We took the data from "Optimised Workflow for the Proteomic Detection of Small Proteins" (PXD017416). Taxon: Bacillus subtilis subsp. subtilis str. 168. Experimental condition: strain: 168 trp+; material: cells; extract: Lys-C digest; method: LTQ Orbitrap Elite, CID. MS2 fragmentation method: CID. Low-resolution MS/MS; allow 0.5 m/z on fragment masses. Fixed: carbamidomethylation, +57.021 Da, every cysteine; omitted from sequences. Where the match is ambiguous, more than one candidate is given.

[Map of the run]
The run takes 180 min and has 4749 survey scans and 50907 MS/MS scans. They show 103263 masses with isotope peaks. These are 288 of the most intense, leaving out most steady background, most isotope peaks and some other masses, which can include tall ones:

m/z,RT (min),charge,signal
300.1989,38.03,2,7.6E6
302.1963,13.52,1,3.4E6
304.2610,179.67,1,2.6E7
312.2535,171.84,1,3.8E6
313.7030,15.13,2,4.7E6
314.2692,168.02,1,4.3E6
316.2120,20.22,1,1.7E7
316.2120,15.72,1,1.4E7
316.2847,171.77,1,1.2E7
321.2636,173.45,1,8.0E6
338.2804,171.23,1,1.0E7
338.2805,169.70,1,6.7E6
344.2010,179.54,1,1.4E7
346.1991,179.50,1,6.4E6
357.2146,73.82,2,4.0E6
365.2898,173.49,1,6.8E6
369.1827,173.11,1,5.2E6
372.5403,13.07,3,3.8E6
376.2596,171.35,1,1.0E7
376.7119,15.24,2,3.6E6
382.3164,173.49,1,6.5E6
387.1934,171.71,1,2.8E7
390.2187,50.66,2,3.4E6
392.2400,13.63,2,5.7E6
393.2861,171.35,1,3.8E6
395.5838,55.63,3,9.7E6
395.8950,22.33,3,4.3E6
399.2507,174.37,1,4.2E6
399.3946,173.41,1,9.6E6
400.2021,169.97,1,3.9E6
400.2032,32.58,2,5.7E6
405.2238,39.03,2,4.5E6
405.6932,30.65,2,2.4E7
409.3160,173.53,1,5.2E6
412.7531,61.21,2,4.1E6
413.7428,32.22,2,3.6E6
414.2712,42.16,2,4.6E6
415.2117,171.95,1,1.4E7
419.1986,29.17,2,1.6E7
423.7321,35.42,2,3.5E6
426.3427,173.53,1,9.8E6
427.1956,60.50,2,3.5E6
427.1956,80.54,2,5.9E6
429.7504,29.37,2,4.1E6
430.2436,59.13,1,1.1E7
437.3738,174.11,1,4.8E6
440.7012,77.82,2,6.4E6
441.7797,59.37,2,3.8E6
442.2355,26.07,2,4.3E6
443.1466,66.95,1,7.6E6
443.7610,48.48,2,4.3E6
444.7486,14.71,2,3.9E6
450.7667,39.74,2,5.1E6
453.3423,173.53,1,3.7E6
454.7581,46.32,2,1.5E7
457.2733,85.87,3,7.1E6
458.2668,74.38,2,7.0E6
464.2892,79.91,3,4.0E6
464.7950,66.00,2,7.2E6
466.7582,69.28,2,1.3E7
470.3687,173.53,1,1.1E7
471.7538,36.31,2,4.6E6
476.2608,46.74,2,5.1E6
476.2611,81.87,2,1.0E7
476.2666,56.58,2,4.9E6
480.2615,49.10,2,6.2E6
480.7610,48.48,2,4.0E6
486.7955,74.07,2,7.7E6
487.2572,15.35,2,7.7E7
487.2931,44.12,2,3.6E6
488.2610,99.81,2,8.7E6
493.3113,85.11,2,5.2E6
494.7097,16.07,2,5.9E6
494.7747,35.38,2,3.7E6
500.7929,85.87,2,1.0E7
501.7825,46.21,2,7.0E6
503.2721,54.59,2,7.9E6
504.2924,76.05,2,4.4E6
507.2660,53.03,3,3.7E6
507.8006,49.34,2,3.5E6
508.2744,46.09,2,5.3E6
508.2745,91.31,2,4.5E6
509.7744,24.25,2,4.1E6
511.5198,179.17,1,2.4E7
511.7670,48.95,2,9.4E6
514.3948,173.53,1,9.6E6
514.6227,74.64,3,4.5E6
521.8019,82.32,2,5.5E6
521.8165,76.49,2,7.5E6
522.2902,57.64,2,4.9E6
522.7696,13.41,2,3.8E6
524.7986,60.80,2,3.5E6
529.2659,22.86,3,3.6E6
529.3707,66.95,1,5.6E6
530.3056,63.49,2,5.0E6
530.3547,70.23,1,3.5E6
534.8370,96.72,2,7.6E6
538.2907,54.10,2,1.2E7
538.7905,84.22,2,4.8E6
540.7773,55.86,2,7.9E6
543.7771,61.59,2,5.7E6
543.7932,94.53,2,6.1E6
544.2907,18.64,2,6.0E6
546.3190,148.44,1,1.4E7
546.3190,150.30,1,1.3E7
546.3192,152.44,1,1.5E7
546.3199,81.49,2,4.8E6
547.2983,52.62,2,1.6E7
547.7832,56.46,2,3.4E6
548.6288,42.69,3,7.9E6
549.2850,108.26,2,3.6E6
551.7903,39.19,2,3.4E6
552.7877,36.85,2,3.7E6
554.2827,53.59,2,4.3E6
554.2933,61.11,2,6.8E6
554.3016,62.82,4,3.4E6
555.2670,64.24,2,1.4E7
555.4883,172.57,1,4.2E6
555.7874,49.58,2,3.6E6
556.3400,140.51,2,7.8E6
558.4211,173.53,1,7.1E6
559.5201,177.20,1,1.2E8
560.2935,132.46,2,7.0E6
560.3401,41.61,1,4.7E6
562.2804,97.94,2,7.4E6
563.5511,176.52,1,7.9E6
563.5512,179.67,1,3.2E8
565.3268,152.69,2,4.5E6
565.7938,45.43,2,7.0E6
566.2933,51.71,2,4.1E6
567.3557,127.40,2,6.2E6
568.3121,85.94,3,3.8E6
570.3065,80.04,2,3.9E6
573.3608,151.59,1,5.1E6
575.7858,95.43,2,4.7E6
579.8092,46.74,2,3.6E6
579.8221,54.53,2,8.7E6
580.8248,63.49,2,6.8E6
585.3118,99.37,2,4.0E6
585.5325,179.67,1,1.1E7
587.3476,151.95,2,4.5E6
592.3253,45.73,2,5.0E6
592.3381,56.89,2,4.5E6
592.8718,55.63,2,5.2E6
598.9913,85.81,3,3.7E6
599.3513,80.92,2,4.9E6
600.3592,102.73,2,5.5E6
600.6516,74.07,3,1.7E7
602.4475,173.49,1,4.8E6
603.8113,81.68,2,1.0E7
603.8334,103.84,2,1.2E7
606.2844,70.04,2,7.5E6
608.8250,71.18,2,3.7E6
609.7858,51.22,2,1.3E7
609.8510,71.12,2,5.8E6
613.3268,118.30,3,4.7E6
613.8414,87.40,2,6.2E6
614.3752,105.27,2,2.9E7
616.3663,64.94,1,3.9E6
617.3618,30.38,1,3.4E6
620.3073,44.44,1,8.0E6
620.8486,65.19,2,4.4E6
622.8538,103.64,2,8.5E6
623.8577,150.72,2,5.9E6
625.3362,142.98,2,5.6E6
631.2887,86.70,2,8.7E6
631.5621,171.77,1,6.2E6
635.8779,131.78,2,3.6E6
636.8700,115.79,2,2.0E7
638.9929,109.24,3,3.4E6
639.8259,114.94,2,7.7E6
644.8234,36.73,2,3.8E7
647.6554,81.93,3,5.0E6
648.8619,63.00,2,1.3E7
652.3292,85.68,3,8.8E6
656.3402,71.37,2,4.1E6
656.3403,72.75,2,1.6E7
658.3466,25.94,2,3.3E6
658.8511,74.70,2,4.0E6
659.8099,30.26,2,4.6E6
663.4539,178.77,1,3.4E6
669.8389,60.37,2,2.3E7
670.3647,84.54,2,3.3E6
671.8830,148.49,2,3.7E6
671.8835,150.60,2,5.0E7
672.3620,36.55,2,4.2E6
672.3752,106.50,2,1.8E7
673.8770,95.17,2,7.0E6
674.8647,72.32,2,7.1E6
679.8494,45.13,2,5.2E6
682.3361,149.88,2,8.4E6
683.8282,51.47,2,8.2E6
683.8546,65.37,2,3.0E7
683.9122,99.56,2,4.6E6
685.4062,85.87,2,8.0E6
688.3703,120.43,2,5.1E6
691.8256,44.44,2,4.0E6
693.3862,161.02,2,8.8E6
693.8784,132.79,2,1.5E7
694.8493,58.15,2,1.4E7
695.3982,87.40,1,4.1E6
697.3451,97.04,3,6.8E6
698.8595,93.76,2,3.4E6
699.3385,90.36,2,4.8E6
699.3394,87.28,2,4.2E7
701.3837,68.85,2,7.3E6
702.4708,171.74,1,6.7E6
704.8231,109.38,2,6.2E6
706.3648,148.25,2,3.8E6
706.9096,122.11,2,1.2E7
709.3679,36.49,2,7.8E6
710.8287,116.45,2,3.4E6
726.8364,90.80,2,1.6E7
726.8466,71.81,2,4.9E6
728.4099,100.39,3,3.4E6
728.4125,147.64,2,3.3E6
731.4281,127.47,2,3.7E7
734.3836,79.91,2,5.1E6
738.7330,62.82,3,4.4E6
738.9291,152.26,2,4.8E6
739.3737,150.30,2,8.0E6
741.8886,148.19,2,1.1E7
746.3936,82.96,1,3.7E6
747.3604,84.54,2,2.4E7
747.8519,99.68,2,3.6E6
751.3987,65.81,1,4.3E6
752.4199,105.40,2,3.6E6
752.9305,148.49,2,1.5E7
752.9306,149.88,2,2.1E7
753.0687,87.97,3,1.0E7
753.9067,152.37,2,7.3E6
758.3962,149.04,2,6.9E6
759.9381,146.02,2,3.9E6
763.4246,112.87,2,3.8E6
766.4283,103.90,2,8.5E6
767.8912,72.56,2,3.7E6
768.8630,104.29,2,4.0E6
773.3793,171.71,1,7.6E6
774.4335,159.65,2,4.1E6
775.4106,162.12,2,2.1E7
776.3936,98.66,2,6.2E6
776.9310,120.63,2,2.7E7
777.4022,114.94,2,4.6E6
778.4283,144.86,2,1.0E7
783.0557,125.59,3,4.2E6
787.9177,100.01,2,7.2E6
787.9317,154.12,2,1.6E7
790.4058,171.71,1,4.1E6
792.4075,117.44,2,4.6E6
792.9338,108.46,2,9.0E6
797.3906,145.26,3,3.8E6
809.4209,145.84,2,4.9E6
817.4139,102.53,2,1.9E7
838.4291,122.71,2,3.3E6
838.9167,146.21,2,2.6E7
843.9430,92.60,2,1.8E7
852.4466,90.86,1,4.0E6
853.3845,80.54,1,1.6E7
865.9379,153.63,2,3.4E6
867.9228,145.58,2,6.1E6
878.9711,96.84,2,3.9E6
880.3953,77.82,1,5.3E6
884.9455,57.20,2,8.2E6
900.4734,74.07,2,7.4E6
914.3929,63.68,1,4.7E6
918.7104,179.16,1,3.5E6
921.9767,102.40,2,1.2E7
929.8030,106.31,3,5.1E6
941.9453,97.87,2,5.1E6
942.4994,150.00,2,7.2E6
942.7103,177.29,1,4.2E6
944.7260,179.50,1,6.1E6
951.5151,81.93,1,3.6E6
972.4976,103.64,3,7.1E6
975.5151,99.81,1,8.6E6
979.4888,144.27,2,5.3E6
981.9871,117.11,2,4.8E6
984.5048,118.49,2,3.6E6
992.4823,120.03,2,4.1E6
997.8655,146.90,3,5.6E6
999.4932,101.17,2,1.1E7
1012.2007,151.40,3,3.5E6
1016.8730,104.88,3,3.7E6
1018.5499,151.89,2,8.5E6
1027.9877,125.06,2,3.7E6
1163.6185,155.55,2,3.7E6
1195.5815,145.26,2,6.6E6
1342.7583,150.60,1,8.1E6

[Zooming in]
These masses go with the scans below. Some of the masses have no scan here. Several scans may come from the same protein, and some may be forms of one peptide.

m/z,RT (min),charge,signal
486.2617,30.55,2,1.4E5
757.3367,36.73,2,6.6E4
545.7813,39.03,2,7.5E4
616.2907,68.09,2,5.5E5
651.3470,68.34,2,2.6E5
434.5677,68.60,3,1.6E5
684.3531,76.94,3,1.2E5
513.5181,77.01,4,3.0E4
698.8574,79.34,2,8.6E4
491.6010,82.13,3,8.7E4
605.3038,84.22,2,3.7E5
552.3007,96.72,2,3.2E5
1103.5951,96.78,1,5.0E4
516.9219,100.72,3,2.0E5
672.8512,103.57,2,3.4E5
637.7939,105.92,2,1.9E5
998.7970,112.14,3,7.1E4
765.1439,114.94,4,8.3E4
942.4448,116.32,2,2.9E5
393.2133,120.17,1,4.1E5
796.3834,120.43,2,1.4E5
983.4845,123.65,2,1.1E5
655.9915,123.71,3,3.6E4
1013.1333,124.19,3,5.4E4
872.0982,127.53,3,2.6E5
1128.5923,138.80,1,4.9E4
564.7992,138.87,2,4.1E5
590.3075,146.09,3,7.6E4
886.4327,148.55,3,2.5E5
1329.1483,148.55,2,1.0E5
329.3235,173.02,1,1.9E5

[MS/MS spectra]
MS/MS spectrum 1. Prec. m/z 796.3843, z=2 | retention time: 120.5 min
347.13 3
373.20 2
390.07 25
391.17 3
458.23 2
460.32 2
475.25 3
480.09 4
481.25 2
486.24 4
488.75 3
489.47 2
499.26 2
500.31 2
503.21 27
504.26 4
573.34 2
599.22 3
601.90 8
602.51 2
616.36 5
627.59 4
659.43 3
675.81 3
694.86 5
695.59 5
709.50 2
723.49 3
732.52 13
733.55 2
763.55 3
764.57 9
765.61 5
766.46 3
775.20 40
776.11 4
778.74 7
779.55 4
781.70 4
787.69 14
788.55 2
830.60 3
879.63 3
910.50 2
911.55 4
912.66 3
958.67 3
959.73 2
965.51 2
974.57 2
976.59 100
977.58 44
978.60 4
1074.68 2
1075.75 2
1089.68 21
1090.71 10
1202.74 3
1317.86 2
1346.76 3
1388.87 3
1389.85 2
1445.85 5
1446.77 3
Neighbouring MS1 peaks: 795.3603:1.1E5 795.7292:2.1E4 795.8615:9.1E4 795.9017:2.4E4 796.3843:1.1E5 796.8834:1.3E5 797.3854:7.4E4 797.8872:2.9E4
Interpretation: [+43.0058]-CADLLPDHFSFVK
How sure: 0.90
Also possible: none
From: Chaperone protein HtpG (htpG, P46208)
Peaks accounted for: y5 = 627.59 | y6 = 764.57 | y7 = 879.63 | y8 = 976.59 | y9 = 1089.68 | y10 = 1202.74 | y10^2 = 601.90 | y11 = 1317.86 | y11^2 = 659.43 | y12 = 1388.87 | b3 = 390.07 | b4 = 503.21 | b5 = 616.36 | b8 = 965.51 | b11 = 1346.76 | b12 = 1445.85 | y8-18 = 958.67 | a4 = 475.25 | precursor-18^2 = 787.69 | b3 13C = 391.17 | b4 13C = 504.26 | y6 13C = 765.61 | y8-18 13C = 959.73 | y8 13C = 977.58 | y9 13C = 1090.71 | y12 13C = 1389.85 | b12 13C = 1446.77

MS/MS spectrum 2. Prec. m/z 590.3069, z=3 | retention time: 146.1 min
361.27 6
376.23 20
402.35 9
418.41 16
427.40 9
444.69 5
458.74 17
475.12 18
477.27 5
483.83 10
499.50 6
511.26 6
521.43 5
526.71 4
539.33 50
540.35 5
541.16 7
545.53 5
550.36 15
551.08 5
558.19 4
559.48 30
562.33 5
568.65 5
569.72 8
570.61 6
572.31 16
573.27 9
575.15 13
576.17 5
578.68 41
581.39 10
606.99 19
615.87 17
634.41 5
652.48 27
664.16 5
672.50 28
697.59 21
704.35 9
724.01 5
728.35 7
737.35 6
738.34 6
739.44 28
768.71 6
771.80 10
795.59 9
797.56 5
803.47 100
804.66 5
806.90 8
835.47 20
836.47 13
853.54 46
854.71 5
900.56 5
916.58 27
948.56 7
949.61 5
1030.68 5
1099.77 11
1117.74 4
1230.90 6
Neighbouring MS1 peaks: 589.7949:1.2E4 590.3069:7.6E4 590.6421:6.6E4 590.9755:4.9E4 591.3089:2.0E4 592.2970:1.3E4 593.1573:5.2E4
Interpretation: [+43.0058]-RLLDMMINSIYTQK
How sure: 0.55
Also possible: none
From: Chaperone protein HtpG (htpG, P46208), if the peptide is right
Peaks accounted for: y3 = 376.23 | y4 = 539.33 | y5 = 652.48 | y6 = 739.44 | y7 = 853.54 | y7^2 = 427.40 | y8^2 = 483.83 | b6 = 803.47 | b6^2 = 402.35 | b7 = 916.58 | b7^2 = 458.74 | b8 = 1030.68 | b9 = 1117.74 | b9^2 = 559.48 | b10^2 = 615.87 | b11^2 = 697.59 | y4-18 = 521.43 | y5-18 = 634.41 | y7-18 = 835.47 | y7-18^2 = 418.41 | y8-18 = 948.56 | b9-18^2 = 550.36 | b10-18^2 = 606.99 | b5 or y11^2 = 672.50 | b6 13C = 804.66 | y7-18 13C = 836.47 | y7 13C = 854.71

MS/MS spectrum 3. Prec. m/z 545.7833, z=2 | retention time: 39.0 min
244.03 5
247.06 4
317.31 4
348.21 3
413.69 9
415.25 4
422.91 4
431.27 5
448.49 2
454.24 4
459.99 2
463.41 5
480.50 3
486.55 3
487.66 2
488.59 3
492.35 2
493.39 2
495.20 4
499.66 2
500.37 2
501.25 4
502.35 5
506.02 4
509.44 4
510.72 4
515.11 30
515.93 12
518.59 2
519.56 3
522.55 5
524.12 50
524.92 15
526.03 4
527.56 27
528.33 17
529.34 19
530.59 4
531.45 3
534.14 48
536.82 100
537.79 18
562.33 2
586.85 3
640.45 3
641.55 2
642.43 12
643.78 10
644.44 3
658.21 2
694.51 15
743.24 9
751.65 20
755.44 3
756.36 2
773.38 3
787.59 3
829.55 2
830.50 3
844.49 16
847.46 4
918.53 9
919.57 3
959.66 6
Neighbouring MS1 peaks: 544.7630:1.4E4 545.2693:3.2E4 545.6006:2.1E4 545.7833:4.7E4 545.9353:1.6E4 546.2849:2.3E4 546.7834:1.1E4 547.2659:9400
Interpretation: MDTTINK[+43.0058]PK
How sure: 0.90
Also possible: none
From: Chaperone protein HtpG (htpG, P46208)
Peaks accounted for: y3 = 415.25 | y4 = 529.34 | y5 = 642.43 | y7 = 844.49 | b2 = 247.06 | b3 = 348.21 | b5 = 562.33 | b7 = 847.46 | b6-18 = 658.21 | precursor-18^2 = 536.82

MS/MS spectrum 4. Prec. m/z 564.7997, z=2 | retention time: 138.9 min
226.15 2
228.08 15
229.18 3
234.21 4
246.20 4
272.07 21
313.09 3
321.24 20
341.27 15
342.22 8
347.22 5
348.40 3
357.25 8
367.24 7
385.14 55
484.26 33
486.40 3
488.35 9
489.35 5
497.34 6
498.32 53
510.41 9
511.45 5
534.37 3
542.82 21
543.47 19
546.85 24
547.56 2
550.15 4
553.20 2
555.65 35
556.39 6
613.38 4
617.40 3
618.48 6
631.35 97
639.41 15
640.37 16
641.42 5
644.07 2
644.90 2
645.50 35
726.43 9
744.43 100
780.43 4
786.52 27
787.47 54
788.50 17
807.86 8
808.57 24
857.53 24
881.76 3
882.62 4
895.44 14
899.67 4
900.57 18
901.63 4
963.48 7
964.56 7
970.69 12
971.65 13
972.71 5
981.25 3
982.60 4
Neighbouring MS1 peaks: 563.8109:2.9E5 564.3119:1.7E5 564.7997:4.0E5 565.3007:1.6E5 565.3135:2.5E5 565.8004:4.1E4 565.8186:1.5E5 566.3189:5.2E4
Interpretation: [+43.0058]-DLLLFYSSK
How sure: 0.90
Also possible: none
From: Chaperone protein HtpG (htpG, P46208)
Peaks accounted for: y2 = 234.21 | y3 = 321.24 | y4 = 484.26 | y5 = 631.35 | y6 = 744.43 | y7 = 857.53 | y8 = 970.69 | b2 = 272.07 | b3 = 385.14 | b4 = 498.32 | b5 = 645.50 | b6 = 808.57 | b7 = 895.44 | b8 = 982.60 | y5-18 = 613.38 | y6-18 = 726.43 | b3-18 = 367.24 | a3 = 357.25 | a5 = 617.40 | a6 = 780.43 | precursor-18^2 = 555.65

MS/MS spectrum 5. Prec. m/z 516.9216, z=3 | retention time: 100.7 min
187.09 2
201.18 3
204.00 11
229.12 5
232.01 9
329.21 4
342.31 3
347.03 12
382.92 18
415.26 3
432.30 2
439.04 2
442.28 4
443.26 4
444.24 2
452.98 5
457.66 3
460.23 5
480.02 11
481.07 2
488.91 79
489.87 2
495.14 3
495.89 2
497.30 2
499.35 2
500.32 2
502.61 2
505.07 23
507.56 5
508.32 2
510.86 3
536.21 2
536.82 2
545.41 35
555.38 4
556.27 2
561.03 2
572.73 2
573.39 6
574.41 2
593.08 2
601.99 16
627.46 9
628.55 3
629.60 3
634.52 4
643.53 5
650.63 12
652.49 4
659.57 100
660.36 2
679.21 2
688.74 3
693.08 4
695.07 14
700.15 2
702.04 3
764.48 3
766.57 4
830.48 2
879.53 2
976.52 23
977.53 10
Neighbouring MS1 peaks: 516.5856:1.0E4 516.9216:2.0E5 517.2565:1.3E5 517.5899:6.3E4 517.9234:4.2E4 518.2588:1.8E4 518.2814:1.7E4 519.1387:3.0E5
Against scan 1, this peptide measures about 43.01 Da lighter. The peaks in common include that scan's y5, y6, y7, y8, y10^2 and y11^2. Moved by the same mass: scan 1's b3 to 347.03, b4 to 460.23, b5 to 573.39.
Interpretation: CADLLPDHFSFVK
How sure: 0.99
Also possible: none
From: Chaperone protein HtpG (htpG, P46208)
Peaks accounted for: y5 = 627.46 | y6 = 764.48 | y6^2 = 382.92 | y7 = 879.53 | y8 = 976.52 | y8^2 = 488.91 | y9^2 = 545.41 | y10^2 = 601.99 | y11^2 = 659.57 | y12^2 = 695.07 | b2 = 232.01 | b3 = 347.03 | b4 = 460.23 | b5 = 573.39 | b12^2 = 702.04 | y11-18^2 = 650.63 | b3-18 = 329.21 | b4-18 = 442.28 | b5-18 = 555.38 | a2 = 204.00 | y8-18^2 or y4 = 480.02 | b5 13C = 574.41 | y5 13C = 628.55 | y8 13C = 977.53

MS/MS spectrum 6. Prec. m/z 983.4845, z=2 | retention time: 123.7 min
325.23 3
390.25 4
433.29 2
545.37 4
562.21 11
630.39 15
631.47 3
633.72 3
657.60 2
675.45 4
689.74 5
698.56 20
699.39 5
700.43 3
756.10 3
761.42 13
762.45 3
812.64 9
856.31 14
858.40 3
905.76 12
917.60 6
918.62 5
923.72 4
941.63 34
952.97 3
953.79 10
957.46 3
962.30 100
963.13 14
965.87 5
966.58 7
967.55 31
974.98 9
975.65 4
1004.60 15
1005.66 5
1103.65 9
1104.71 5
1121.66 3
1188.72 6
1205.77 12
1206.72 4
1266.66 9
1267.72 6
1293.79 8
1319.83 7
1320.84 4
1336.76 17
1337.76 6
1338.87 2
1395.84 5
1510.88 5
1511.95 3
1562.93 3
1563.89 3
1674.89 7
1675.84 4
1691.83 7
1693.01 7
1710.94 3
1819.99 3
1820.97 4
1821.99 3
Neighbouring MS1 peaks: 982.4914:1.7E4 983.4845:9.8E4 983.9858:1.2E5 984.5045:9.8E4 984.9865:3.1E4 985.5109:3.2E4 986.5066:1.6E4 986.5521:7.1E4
Interpretation: [+43.0058]-LVSLDEYVSRMPEEQK
How sure: 0.90
Also possible: none
From: Chaperone protein HtpG (htpG, P46208)
Peaks accounted for: y5 = 630.39 | y6 = 761.42 | y7 = 917.60 | y8 = 1004.60 | y9 = 1103.65 | y10 = 1266.66 | y11 = 1395.84 | y11^2 = 698.56 | y12 = 1510.88 | y12^2 = 756.10 | y13^2 = 812.64 | y14 = 1710.94 | y14^2 = 856.31 | y15^2 = 905.76 | b6 = 700.43 | b10 = 1205.77 | b11 = 1336.76 | b13 = 1562.93 | b14 = 1691.83 | b15 = 1819.99 | b3-18 = 325.23 | b10-17 = 1188.72 | b11-17 = 1319.83 | b14-17 = 1674.89 | y5 13C = 631.47 | y6 13C = 762.45 | y8 13C = 1005.66 | y9 13C = 1104.71 | b10 13C = 1206.72 | y10 13C = 1267.72 | b11-17 13C = 1320.84 | b11 13C = 1337.76 | y12 13C = 1511.95 | b14-17 13C = 1675.84 | b14 13C = 1693.01 | b15 13C = 1820.97

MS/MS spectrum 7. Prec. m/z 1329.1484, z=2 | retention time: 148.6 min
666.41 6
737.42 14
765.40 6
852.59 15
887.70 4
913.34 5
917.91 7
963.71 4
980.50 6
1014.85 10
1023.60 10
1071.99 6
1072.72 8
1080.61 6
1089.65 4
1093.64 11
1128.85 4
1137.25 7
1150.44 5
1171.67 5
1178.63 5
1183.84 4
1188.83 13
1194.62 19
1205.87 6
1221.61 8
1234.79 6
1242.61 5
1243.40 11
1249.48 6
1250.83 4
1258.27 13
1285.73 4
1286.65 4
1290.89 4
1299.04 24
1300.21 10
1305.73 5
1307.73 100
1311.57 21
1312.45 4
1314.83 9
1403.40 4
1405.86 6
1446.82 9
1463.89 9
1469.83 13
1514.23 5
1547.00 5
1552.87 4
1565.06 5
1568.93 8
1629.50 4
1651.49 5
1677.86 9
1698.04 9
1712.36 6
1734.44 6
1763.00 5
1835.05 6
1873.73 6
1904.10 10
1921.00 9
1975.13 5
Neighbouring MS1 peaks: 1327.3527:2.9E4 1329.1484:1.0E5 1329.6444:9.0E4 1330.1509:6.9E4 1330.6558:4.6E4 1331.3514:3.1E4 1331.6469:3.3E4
Interpretation: [+43.0058]-VLEINPNHEVFQTLQDAFEQDK
How sure: 0.85
Also possible: none
From: Chaperone protein HtpG (htpG, P46208)
Peaks accounted for: y5 = 666.41 | y6 = 737.42 | y7 = 852.59 | y8 = 980.50 | y9 = 1093.64 | y10 = 1194.62 | y12 = 1469.83 | y13 = 1568.93 | y14 = 1698.04 | y15 = 1835.05 | y17^2 = 1023.60 | y18^2 = 1080.61 | y19^2 = 1137.25 | y21^2 = 1258.27 | b9 = 1089.65 | b10 = 1188.83 | b12 = 1463.89 | b13 = 1565.06 | b14 = 1677.86 | b16 = 1921.00 | y11-17 = 1305.73 | y17-18^2 = 1014.85 | b9-17 = 1072.72 | b10-17 = 1171.67 | b12-17 = 1446.82 | b13-18 = 1547.00 | b16-17 = 1904.10 | b17-17 = 1975.13 | a11 = 1307.73

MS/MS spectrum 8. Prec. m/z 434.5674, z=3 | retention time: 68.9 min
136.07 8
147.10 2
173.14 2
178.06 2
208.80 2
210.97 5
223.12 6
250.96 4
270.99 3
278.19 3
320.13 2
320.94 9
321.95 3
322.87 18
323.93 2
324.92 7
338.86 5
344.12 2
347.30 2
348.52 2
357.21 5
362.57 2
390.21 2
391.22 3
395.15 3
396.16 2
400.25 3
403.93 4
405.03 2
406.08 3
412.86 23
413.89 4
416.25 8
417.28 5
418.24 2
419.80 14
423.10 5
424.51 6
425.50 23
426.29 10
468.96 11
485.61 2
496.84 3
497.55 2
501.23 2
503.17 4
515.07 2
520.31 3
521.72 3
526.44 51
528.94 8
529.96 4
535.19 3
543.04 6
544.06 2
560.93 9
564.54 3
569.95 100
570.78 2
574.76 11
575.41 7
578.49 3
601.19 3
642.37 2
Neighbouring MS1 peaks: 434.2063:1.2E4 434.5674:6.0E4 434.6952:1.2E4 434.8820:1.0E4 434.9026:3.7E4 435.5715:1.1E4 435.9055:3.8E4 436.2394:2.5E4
Interpretation: YSDFIRYPIK
How sure: 0.99
Also possible: none
From: Chaperone protein HtpG (htpG, P46208)
Peaks accounted for: y1 = 147.10 | y3 = 357.21 | y4 = 520.31 | y7^2 = 468.96 | y8^2 = 526.44 | y9^2 = 569.95 | b2 = 250.96 | y9-18^2 = 560.93 | a2 = 223.12 | immonium Y = 136.07

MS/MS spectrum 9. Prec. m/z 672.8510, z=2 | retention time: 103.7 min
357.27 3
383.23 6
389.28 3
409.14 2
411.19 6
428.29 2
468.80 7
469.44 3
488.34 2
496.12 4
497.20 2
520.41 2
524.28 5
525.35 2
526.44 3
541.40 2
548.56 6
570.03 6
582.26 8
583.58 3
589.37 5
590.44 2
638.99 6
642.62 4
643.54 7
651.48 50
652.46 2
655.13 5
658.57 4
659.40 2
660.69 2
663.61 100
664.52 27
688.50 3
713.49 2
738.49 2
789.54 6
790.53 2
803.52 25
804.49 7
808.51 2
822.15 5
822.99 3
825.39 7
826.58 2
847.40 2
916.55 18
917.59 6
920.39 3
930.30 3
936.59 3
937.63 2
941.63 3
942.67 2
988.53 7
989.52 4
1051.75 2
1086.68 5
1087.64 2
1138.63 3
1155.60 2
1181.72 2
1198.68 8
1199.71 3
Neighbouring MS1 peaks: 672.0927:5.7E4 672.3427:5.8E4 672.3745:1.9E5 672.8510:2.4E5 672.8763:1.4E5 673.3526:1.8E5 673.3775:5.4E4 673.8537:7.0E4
Interpretation: [+43.0058]-YSDFIRYPIK
How sure: 0.90
Also possible: none
From: Chaperone protein HtpG (htpG, P46208)
Peaks accounted for: y3 = 357.27 | y4 = 520.41 | y6 = 789.54 | y7 = 936.59 | y9 = 1138.63 | b6 = 825.39 | b7 = 988.53 | b9 = 1198.68 | b5-18 = 651.48 | precursor-18^2 = 663.61 | b5-18 13C = 652.46 | y6 13C = 790.53 | b6 13C = 826.58 | y7 13C = 937.63 | b7 13C = 989.52 | b9 13C = 1199.71

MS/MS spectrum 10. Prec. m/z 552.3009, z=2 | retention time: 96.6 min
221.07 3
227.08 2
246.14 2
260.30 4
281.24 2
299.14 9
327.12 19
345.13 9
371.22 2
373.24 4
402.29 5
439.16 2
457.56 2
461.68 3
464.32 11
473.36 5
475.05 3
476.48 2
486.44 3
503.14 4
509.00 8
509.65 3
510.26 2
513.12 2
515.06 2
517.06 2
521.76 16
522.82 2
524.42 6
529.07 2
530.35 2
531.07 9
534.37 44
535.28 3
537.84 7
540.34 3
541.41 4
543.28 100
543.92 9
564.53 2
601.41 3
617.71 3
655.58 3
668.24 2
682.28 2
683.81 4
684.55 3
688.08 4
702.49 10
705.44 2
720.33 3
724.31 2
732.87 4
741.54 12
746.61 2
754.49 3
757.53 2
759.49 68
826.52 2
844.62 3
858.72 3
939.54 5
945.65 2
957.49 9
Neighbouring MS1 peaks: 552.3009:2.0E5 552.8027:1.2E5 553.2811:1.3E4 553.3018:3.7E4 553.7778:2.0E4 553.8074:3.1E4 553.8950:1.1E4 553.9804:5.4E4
Interpretation: [+43.0058]-DSVGTDIILK
How sure: 0.85
Also possible: none
From: Chaperone protein HtpG (htpG, P46208)
Peaks accounted for: y2 = 260.30 | y3 = 373.24 | y4 = 486.44 | y5 = 601.41 | y6 = 702.49 | y7 = 759.49 | y9 = 945.65 | b2 = 246.14 | b3 = 345.13 | b4 = 402.29 | b5 = 503.14 | b9 = 957.49 | y7-18 = 741.54 | y9-18^2 = 464.32 | b3-18 = 327.12 | b9-18 = 939.54 | precursor-18^2 = 543.28

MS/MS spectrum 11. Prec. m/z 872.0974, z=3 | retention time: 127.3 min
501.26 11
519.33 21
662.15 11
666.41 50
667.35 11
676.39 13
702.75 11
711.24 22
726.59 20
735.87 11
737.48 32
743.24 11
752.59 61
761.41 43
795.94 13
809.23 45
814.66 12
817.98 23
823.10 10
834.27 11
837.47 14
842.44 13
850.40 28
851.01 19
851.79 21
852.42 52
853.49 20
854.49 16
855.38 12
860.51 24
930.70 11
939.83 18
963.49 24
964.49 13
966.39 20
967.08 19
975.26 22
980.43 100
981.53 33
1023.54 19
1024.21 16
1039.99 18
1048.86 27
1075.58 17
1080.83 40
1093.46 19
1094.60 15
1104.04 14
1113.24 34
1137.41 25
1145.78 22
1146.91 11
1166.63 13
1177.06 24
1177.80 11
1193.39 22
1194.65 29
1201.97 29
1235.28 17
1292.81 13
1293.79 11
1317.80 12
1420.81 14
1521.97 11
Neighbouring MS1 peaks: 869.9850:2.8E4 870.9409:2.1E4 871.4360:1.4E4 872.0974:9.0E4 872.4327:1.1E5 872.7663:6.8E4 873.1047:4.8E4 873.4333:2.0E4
Against scan 7, the neutral mass is about 43.01 Da lighter. The peaks in common include that scan's y6, y7, y8, y9, y10, y17^2, y18^2 and y19^2. Shifted by that mass: that scan's b10 to 1145.78, b12 to 1420.81, b13 to 1521.97.
Interpretation: VLEINPNHEVFQTLQDAFEQDK
How sure: 0.99
Also possible: none
From: Chaperone protein HtpG (htpG, P46208)
Peaks accounted for: y4 = 519.33 | y5 = 666.41 | y6 = 737.48 | y7 = 852.42 | y8 = 980.43 | y9 = 1093.46 | y10 = 1194.65 | y11^2 = 662.15 | y17^2 = 1023.54 | y18^2 = 1080.83 | y19^2 = 1137.41 | y20^2 = 1201.97 | b10 = 1145.78 | b11 = 1292.81 | b12 = 1420.81 | b12^2 = 711.24 | b13 = 1521.97 | b13^2 = 761.41 | b14^2 = 817.98 | b16^2 = 939.83 | b18^2 = 1048.86 | b19^2 = 1113.24 | b20^2 = 1177.06 | y4-18 = 501.26 | y8-17 = 963.49 | y9-18 = 1075.58 | y12-18^2 = 726.59 | b14-18^2 = 809.23 | b16-18^2 = 930.70 | b17^2 or y16^2 = 975.26 | y5 13C = 667.35 | y7 13C = 853.49 | y8-17 13C = 964.49 | y8 13C = 981.53 | y9 13C = 1094.60 | b10 13C = 1146.91 | b11 13C = 1293.79

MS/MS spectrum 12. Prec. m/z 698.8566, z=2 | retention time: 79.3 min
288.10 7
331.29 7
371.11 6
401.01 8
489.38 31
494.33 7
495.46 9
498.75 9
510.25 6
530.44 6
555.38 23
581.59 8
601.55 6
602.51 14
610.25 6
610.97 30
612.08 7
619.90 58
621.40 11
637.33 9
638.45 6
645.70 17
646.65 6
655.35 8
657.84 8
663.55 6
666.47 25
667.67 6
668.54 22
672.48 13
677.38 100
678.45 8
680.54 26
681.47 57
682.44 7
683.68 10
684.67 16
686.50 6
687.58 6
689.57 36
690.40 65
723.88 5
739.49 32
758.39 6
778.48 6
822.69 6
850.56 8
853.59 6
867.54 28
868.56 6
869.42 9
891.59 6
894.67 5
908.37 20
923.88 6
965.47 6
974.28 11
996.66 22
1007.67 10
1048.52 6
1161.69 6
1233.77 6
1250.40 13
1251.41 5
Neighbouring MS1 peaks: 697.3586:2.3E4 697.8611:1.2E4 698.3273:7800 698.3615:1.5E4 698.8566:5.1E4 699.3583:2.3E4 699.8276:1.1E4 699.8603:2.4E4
Interpretation: [+43.0058]-DELEQHLGTIAK
How sure: 0.70
Also possible: none
From: Chaperone protein HtpG (htpG, P46208), if the peptide is right
Peaks accounted for: y3 = 331.29 | y5 = 489.38 | y6 = 602.51 | y7 = 739.49 | y8 = 867.54 | y9 = 996.66 | y9^2 = 498.75 | y10^2 = 555.38 | y11^2 = 619.90 | b2 = 288.10 | b3 = 401.01 | b4 = 530.44 | b7 = 908.37 | b8 = 965.47 | b11 = 1250.40 | y8-17 = 850.56 | y11-18^2 = 610.97 | b6-17 = 778.48 | b9-18 = 1048.52 | b10-18 = 1161.69 | precursor-18^2 = 689.57 | y8 13C = 868.56 | b11 13C = 1251.41

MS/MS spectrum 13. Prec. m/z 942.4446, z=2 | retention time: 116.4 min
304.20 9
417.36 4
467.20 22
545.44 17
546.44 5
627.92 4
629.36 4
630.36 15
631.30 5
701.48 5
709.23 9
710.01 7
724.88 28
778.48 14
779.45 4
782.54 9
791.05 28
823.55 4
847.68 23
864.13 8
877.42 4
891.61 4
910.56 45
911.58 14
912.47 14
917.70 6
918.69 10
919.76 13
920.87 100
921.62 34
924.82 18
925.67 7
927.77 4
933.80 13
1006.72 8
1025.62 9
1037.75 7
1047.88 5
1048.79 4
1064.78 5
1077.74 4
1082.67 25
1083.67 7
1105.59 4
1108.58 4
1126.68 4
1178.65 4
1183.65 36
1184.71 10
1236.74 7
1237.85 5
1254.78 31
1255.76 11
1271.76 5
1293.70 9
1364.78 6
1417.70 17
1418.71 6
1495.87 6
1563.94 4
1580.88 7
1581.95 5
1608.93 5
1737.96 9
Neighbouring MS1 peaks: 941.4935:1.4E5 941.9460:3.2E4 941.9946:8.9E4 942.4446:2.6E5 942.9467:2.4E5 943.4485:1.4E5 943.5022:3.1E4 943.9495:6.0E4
Interpretation: [+43.0058]-FIYYATGDSYDRIEK
How sure: 0.90
Also possible: none
From: Chaperone protein HtpG (htpG, P46208)
Peaks accounted for: y4 = 545.44 | y6 = 823.55 | y7 = 910.56 | y8 = 1025.62 | y9 = 1082.67 | y10 = 1183.65 | y11 = 1254.78 | y11^2 = 627.92 | y12 = 1417.70 | y13^2 = 791.05 | y14^2 = 847.68 | b2 = 304.20 | b3 = 467.20 | b4 = 630.36 | b5 = 701.48 | b12 = 1495.87 | b13 = 1608.93 | b14 = 1737.96 | y11-18 = 1236.74 | precursor-18^2 = 933.80 | y4 13C = 546.44 | b4 13C = 631.30 | y7 13C = 911.58 | y9 13C = 1083.67 | y10 13C = 1184.71 | y11-18 13C = 1237.85 | y11 13C = 1255.76 | y12 13C = 1418.71

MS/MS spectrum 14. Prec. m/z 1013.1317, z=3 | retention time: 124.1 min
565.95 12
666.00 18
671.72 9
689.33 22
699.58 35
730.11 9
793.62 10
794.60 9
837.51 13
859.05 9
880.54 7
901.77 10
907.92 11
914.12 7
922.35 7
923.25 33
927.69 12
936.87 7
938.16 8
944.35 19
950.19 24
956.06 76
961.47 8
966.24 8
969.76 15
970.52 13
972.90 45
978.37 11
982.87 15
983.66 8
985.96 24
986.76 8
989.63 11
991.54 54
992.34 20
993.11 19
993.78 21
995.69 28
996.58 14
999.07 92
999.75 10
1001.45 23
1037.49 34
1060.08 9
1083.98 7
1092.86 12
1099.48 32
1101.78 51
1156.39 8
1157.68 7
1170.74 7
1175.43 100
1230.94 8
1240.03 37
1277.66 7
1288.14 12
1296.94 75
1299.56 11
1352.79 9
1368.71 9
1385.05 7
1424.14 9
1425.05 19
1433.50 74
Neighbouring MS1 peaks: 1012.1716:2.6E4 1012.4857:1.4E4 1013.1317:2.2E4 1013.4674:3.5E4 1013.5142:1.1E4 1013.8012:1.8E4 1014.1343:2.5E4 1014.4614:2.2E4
Interpretation: [+43.0058]-EGSENEFEEVQEEQTVNSMVPIWRK
How sure: 0.70
Also possible: none
From: Chaperone protein HtpG (htpG, P46208), if the peptide is right
Peaks accounted for: y5 = 699.58 | y9^2 = 565.95 | y11^2 = 666.00 | y12^2 = 730.11 | y14^2 = 859.05 | y15^2 = 923.25 | y16^2 = 972.90 | y17^2 = 1037.49 | y18^2 = 1101.78 | y20^2 = 1240.03 | y21^2 = 1296.94 | y22^3 = 907.92 | y23^3 = 936.87 | y24^2 = 1433.50 | y24^3 = 956.06 | b6 = 689.33 | y15-18^2 = 914.12 | y19^2 or b10-18 = 1175.43

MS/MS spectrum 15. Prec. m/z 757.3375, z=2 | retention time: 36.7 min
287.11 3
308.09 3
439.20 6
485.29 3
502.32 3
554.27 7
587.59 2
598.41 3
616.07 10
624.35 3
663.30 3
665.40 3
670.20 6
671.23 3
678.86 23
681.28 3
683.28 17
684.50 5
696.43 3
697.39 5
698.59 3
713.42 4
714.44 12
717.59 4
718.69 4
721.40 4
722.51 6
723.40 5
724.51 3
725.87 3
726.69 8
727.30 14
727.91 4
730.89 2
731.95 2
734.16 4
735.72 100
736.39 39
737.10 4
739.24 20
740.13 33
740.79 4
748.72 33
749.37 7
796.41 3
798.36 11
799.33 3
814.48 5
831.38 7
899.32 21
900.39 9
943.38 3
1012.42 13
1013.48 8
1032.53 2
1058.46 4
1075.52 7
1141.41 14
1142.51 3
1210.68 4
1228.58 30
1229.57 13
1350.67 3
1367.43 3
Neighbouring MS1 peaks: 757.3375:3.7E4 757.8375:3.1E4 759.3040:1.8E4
Interpretation: [+43.0058]-NKSELTDEDYEK
How sure: 0.85
Also possible: none
From: Chaperone protein HtpG (htpG, P46208)
Peaks accounted for: y3 = 439.20 | y4 = 554.27 | y5 = 683.28 | y6 = 798.36 | y7 = 899.32 | y8 = 1012.42 | y9 = 1141.41 | y10 = 1228.58 | y11^2 = 678.86 | b4 = 502.32 | b7 = 831.38 | b9 = 1075.52 | b11 = 1367.43 | b4-17 = 485.29 | b5-17 = 598.41 | b8-17 = 943.38 | b9-17 = 1058.46 | precursor-18^2 = 748.72 | y6 13C = 799.33 | y7 13C = 900.39 | y8 13C = 1013.48 | y9 13C = 1142.51 | y10 13C = 1229.57

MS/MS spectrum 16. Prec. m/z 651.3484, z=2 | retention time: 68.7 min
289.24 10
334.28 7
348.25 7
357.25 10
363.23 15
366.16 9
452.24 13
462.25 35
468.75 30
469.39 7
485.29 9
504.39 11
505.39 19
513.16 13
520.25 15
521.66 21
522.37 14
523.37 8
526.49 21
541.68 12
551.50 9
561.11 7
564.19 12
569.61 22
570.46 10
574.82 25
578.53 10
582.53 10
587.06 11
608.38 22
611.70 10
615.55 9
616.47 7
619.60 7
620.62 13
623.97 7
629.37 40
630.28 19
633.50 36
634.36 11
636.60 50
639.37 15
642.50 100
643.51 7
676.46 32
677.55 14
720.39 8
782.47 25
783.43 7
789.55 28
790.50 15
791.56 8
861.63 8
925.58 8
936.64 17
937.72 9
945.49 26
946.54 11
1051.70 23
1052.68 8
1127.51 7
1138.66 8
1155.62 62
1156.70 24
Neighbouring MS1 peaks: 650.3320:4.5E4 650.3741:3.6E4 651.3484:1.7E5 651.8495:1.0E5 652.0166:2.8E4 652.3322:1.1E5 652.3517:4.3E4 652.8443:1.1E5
Same neutral mass as scan 8, in a different charge state and at about the same time. Shared peaks include scan 8's y3, y4 and y8^2.
Interpretation: YSDFIRYPIK
How sure: 0.99
Also possible: none
From: Chaperone protein HtpG (htpG, P46208)
Peaks accounted for: y3 = 357.25 | y4 = 520.25 | y5 = 676.46 | y6 = 789.55 | y7 = 936.64 | y8 = 1051.70 | y8^2 = 526.49 | b3 = 366.16 | b4 = 513.16 | b6 = 782.47 | b7 = 945.49 | b9 = 1155.62 | b9^2 = 578.53 | b3-18 = 348.25 | b5-18 = 608.38 | a4 = 485.29 | precursor-18^2 = 642.50 | y5 13C = 677.55 | b6 13C = 783.43 | y6 13C = 790.50 | y7 13C = 937.72 | b7 13C = 946.54 | y8 13C = 1052.68 | b9 13C = 1156.70

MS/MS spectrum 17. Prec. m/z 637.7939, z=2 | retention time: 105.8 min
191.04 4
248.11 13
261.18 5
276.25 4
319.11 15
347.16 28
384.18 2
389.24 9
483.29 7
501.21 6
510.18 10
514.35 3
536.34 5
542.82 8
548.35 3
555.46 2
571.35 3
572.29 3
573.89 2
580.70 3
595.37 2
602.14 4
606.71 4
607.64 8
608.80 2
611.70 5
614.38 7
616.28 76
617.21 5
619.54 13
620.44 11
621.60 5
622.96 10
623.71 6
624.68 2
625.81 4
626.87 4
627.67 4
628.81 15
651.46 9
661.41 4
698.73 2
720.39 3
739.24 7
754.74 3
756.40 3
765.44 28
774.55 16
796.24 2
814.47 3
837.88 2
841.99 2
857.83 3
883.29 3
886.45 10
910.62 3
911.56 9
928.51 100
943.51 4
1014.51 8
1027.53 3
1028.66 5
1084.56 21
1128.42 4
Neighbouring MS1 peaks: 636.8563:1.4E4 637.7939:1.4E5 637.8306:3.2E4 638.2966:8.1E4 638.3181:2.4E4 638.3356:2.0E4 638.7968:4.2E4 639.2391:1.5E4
Interpretation: [+43.0058]-FGVYNDFGANK
How sure: 0.90
Also possible: none
From: Chaperone protein HtpG (htpG, P46208)
Peaks accounted for: y2 = 261.18 | y4 = 389.24 | y5 = 536.34 | y6 = 651.46 | y7 = 765.44 | y8 = 928.51 | y9 = 1027.53 | y9^2 = 514.35 | y10 = 1084.56 | y10^2 = 542.82 | b1 = 191.04 | b2 = 248.11 | b3 = 347.16 | b4 = 510.18 | b6 = 739.24 | b7 = 886.45 | b8 = 943.51 | b9 = 1014.51 | b10 = 1128.42 | a3 = 319.11 | precursor-18^2 = 628.81

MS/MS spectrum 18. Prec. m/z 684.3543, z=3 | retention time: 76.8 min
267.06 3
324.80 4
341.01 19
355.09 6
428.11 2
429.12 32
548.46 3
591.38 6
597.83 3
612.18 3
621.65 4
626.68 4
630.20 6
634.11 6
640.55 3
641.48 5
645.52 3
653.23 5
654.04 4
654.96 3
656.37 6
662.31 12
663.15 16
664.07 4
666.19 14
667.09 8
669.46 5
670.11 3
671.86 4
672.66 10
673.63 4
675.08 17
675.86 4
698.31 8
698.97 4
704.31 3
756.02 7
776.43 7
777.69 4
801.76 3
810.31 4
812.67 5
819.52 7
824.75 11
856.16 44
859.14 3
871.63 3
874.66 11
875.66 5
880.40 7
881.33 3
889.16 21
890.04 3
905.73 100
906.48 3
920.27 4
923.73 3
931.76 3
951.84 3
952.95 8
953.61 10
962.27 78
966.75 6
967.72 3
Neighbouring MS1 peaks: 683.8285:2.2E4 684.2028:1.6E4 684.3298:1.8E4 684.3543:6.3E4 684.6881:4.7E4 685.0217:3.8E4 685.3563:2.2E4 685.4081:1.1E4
Relative to scan 6, the neutral mass is about 85.09 Da heavier. The peaks in common include that scan's y11^2, y12^2, y14^2 and y15^2.
Interpretation: KLVSLDEYVSRMPEEQK
How sure: 0.99
Also possible: none
From: Chaperone protein HtpG (htpG, P46208)
Peaks accounted for: y11^2 = 698.31 | y12^2 = 756.02 | y14^2 = 856.16 | y15^2 = 905.73 | y16^2 = 962.27 | b3 = 341.01 | b6 = 656.37 | b14^2 = 824.75 | b15^2 = 889.16 | b16^2 or y16-18^2 = 952.95

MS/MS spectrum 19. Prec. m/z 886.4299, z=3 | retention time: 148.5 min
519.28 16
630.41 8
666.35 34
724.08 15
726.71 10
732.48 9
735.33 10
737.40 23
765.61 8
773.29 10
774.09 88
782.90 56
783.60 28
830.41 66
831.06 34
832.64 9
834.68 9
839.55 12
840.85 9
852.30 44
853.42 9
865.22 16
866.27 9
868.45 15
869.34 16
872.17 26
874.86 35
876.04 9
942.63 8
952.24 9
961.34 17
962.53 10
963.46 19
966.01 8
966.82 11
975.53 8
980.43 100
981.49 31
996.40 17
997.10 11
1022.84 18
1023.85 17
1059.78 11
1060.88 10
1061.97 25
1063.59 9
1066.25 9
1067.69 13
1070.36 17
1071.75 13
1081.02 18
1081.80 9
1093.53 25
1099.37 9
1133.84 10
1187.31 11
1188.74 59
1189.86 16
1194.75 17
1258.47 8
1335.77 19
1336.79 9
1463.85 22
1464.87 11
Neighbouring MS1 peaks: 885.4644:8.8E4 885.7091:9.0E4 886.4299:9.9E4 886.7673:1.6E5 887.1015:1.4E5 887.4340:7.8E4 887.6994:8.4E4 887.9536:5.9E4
Same neutral mass as scan 7, in a different charge state and at about the same time. Shared peaks include scan 7's b12, y5, y6, y7, y8, y9, y10 and y21^2.
Interpretation: [+43.0058]-VLEINPNHEVFQTLQDAFEQDK
How sure: 0.75
Also possible: none
From: Chaperone protein HtpG (htpG, P46208), if the peptide is right
Peaks accounted for: y4 = 519.28 | y5 = 666.35 | y6 = 737.40 | y7 = 852.30 | y8 = 980.43 | y9 = 1093.53 | y10 = 1194.75 | y12^2 = 735.33 | y21^2 = 1258.47 | b10 = 1188.74 | b11 = 1335.77 | b12 = 1463.85 | b12^2 = 732.48 | b13^2 = 782.90 | b14^2 = 839.55 | b16^2 = 961.34 | b18^2 = 1070.36 | y8-17 = 963.46 | b13-18^2 = 774.09 | b14-18^2 = 830.41 | y7 13C = 853.42 | y8 13C = 981.49 | b10 13C = 1189.86 | b11 13C = 1336.79 | b12 13C = 1464.87

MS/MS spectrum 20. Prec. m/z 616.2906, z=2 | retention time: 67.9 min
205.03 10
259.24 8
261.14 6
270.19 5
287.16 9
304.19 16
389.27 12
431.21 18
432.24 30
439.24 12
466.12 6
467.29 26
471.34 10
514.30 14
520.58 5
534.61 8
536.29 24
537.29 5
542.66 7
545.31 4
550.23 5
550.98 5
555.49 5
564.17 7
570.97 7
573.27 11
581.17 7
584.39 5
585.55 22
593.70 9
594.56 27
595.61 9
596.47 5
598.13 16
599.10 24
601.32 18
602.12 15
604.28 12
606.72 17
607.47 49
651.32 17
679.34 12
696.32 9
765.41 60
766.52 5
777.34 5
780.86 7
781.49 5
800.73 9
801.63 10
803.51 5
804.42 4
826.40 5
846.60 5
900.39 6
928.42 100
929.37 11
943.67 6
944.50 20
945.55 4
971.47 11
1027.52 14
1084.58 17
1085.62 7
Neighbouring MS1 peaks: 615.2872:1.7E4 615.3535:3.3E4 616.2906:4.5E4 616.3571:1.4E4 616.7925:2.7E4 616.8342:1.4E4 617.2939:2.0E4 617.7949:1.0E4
Compared with scan 17, this peptide measures about 43.01 Da lighter. The peaks in common include that scan's y4, y5, y6, y7, y8, y9, y9^2 and y10. Shifted by that mass: scan 17's b2 to 205.03, b3 to 304.19, b4 to 467.29, b6 to 696.32, b8 to 900.39.
Interpretation: FGVYNDFGANK
How sure: 0.99
Also possible: none
From: Chaperone protein HtpG (htpG, P46208)
Peaks accounted for: y2 = 261.14 | y4 = 389.27 | y5 = 536.29 | y6 = 651.32 | y7 = 765.41 | y8 = 928.42 | y9 = 1027.52 | y9^2 = 514.30 | y10 = 1084.58 | b2 = 205.03 | b3 = 304.19 | b4 = 467.29 | b5 = 581.17 | b6 = 696.32 | b8 = 900.39 | b9 = 971.47 | b6-17 = 679.34 | b7-17 = 826.40 | a4 = 439.24 | precursor-18^2 = 607.47 | y5 13C = 537.29 | y7 13C = 766.52 | y8 13C = 929.37

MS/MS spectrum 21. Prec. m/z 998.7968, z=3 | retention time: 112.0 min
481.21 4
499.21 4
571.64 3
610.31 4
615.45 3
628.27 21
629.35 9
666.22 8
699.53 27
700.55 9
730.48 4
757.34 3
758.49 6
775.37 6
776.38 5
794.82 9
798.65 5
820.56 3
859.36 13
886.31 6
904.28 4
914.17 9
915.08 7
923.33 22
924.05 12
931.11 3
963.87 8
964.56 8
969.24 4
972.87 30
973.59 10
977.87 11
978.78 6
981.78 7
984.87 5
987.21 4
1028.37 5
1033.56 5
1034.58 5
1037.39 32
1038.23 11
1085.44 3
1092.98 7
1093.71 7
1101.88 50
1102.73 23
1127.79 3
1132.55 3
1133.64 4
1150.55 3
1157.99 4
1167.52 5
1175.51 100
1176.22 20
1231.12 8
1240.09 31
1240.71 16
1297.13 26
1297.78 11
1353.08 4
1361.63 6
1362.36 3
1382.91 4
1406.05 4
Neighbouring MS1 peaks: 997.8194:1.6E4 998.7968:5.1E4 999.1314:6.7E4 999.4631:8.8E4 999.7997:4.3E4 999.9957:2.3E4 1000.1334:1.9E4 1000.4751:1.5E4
Interpretation: EGSENEFEEVQEEQTVNSMVPIWRK
How sure: 0.99
Also possible: none
From: Chaperone protein HtpG (htpG, P46208)
Peaks accounted for: y5 = 699.53 | y6 = 798.65 | y13^2 = 794.82 | y15^2 = 923.33 | y16^2 = 972.87 | y17^2 = 1037.39 | y18^2 = 1101.88 | y19^2 = 1175.51 | y20^2 = 1240.09 | b10 = 1150.55 | y15-18^2 = 914.17 | b5-18 = 499.21 | b6-18 = 628.27 | b7-18 = 775.37 | b8-18 = 904.28 | b16-18^2 = 924.05 | b6-18 13C = 629.35 | y5 13C = 700.55

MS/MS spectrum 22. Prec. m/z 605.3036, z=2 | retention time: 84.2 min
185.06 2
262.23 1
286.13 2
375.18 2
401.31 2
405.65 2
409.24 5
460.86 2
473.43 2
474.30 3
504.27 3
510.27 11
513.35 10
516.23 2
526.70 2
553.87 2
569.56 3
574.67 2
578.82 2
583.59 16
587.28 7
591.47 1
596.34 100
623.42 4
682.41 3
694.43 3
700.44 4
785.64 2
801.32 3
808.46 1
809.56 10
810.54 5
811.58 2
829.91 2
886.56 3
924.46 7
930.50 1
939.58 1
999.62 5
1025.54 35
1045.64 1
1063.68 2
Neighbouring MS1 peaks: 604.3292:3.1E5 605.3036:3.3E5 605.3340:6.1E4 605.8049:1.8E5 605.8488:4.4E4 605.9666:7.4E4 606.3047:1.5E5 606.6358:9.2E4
Interpretation: ALTDDALTFDK
How sure: 0.99
Also possible: none
From: Chaperone protein HtpG (htpG, P46208)
Peaks accounted for: y3 = 409.24 | y4 = 510.27 | y5 = 623.42 | y6 = 694.43 | y7 = 809.56 | y8 = 924.46 | y9 = 1025.54 | y9^2 = 513.35 | b2 = 185.06 | b5 = 516.23 | b6 = 587.28 | b7 = 700.44 | b8 = 801.32 | y9-18^2 = 504.27 | b7-18 = 682.41 | b9-18 = 930.50 | precursor-18^2 = 596.34 | y7 13C = 810.54

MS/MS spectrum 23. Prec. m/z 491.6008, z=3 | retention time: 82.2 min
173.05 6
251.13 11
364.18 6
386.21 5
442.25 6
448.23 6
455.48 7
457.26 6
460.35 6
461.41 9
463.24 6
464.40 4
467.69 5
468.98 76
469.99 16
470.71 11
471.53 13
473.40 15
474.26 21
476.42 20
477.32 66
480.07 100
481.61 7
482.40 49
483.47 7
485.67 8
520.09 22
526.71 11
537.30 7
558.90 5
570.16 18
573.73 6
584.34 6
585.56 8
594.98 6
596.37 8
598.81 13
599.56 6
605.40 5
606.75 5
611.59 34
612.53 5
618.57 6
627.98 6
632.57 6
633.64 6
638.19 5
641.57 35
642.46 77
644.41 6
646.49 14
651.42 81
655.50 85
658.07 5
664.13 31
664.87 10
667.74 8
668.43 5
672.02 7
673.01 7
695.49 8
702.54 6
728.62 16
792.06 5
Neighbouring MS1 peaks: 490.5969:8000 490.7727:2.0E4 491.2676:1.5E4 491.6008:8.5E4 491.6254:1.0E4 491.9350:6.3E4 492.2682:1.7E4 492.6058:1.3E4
Relative to scan 16, the neutral mass is about 171.10 Da heavier. Shared peaks include that scan's y8^2. Shifted by that mass, divided by the ion's charge: scan 16's b3 to 537.30 (b4 here), b9^2 to 664.13 (b10^2 here).
Interpretation: [+43.0058]-KYSDFIRYPIK
How sure: 0.50
Also possible: K[+43.0058]YSDFIRYPIK [0.35]
These differ only in where the modification sits.
From: Chaperone protein HtpG (htpG, P46208)
Peaks accounted for (top candidate): y7^2 = 468.98 | y8^2 = 526.71 | y9^2 = 570.16 | y10^2 = 651.42 | b4 = 537.30 | b7^2 = 477.32 | b8^2 = 558.90 | b10^2 = 664.13 | y4 or b4-17 = 520.09 | precursor-18^3 = 485.67

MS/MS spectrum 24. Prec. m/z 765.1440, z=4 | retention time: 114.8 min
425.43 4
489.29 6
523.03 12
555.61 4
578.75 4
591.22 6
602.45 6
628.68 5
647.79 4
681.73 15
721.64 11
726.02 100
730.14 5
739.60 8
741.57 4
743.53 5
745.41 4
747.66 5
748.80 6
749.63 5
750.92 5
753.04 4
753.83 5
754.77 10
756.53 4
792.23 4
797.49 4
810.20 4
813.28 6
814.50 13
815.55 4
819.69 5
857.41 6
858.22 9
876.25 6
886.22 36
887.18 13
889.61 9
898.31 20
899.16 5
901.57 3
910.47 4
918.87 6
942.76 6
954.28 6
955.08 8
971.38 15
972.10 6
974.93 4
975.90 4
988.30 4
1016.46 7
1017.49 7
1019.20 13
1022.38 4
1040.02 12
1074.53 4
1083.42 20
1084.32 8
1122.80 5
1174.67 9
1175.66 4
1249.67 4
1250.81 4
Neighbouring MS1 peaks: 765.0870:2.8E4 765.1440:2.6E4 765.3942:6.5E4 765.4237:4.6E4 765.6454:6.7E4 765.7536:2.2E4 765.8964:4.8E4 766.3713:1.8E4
Interpretation: [+43.0058]-DARTLTISDTGIGMTKDELEQHLGTIAK
How sure: 0.70
Also possible: none
From: Chaperone protein HtpG (htpG, P46208), if the peptide is right
Peaks accounted for: y5 = 489.29 | y6 = 602.45 | y7 = 739.60 | y16^2 = 886.22 | y17^2 = 942.76 | y19^3 = 681.73 | y21^2 = 1122.80 | b7 = 814.50 | b8 = 901.57 | b9 = 1016.46 | b11 = 1174.67 | b17^2 = 910.47 | b7-17 = 797.49 | y18^2 or b27^3 = 971.38 | b7 13C = 815.55 | b11 13C = 1175.66

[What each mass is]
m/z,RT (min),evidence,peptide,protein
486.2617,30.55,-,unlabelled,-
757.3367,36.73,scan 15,[+43.0058]-NKSELTDEDYEK,htpG
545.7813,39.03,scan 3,MDTTINK[+43.0058]PK,htpG
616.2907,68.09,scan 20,FGVYNDFGANK,htpG
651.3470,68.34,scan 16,YSDFIRYPIK,htpG
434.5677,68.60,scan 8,YSDFIRYPIK,htpG
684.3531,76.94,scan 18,KLVSLDEYVSRMPEEQK,htpG
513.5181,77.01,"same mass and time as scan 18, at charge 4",KLVSLDEYVSRMPEEQK,htpG
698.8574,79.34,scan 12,[+43.0058]-DELEQHLGTIAK (uncertain),"htpG, if the peptide is right"
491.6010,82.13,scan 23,[+43.0058]-KYSDFIRYPIK (site uncertain),htpG
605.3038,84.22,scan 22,ALTDDALTFDK,htpG
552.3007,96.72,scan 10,[+43.0058]-DSVGTDIILK,htpG
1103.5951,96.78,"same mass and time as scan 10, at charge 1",[+43.0058]-DSVGTDIILK,htpG
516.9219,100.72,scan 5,CADLLPDHFSFVK,htpG
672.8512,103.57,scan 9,[+43.0058]-YSDFIRYPIK,htpG
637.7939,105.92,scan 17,[+43.0058]-FGVYNDFGANK,htpG
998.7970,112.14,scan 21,EGSENEFEEVQEEQTVNSMVPIWRK,htpG
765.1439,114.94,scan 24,[+43.0058]-DARTLTISDTGIGMTKDELEQHLGTIAK (uncertain),"htpG, if the peptide is right"
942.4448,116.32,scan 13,[+43.0058]-FIYYATGDSYDRIEK,htpG
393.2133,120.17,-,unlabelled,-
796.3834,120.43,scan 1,[+43.0058]-CADLLPDHFSFVK,htpG
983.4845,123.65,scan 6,[+43.0058]-LVSLDEYVSRMPEEQK,htpG
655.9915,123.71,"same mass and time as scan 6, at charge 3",[+43.0058]-LVSLDEYVSRMPEEQK,htpG
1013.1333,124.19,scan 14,[+43.0058]-EGSENEFEEVQEEQTVNSMVPIWRK (uncertain),"htpG, if the peptide is right"
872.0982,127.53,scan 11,VLEINPNHEVFQTLQDAFEQDK,htpG
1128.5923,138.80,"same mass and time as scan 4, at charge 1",[+43.0058]-DLLLFYSSK,htpG
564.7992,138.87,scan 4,[+43.0058]-DLLLFYSSK,htpG
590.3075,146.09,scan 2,[+43.0058]-RLLDMMINSIYTQK (uncertain),"htpG, if the peptide is right"
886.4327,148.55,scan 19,[+43.0058]-VLEINPNHEVFQTLQDAFEQDK (uncertain),"htpG, if the peptide is right"
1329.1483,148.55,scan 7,[+43.0058]-VLEINPNHEVFQTLQDAFEQDK,htpG
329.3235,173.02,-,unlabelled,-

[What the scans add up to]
- Scans 1, 3, 4, 5, 6, 7, 8, 9, 10, 11, 13, 15, 16, 17, 18, 20, 21, 22 and 23: 14 peptides of Chaperone protein HtpG (htpG, P46208). These scans cover residues 47-57, 163-172, 197-253, 315-327, 389-399, 404-412, 415-446 and 568-589 of its 626 residues. Scans 2, 12, 14, 19 and 24 may belong here too.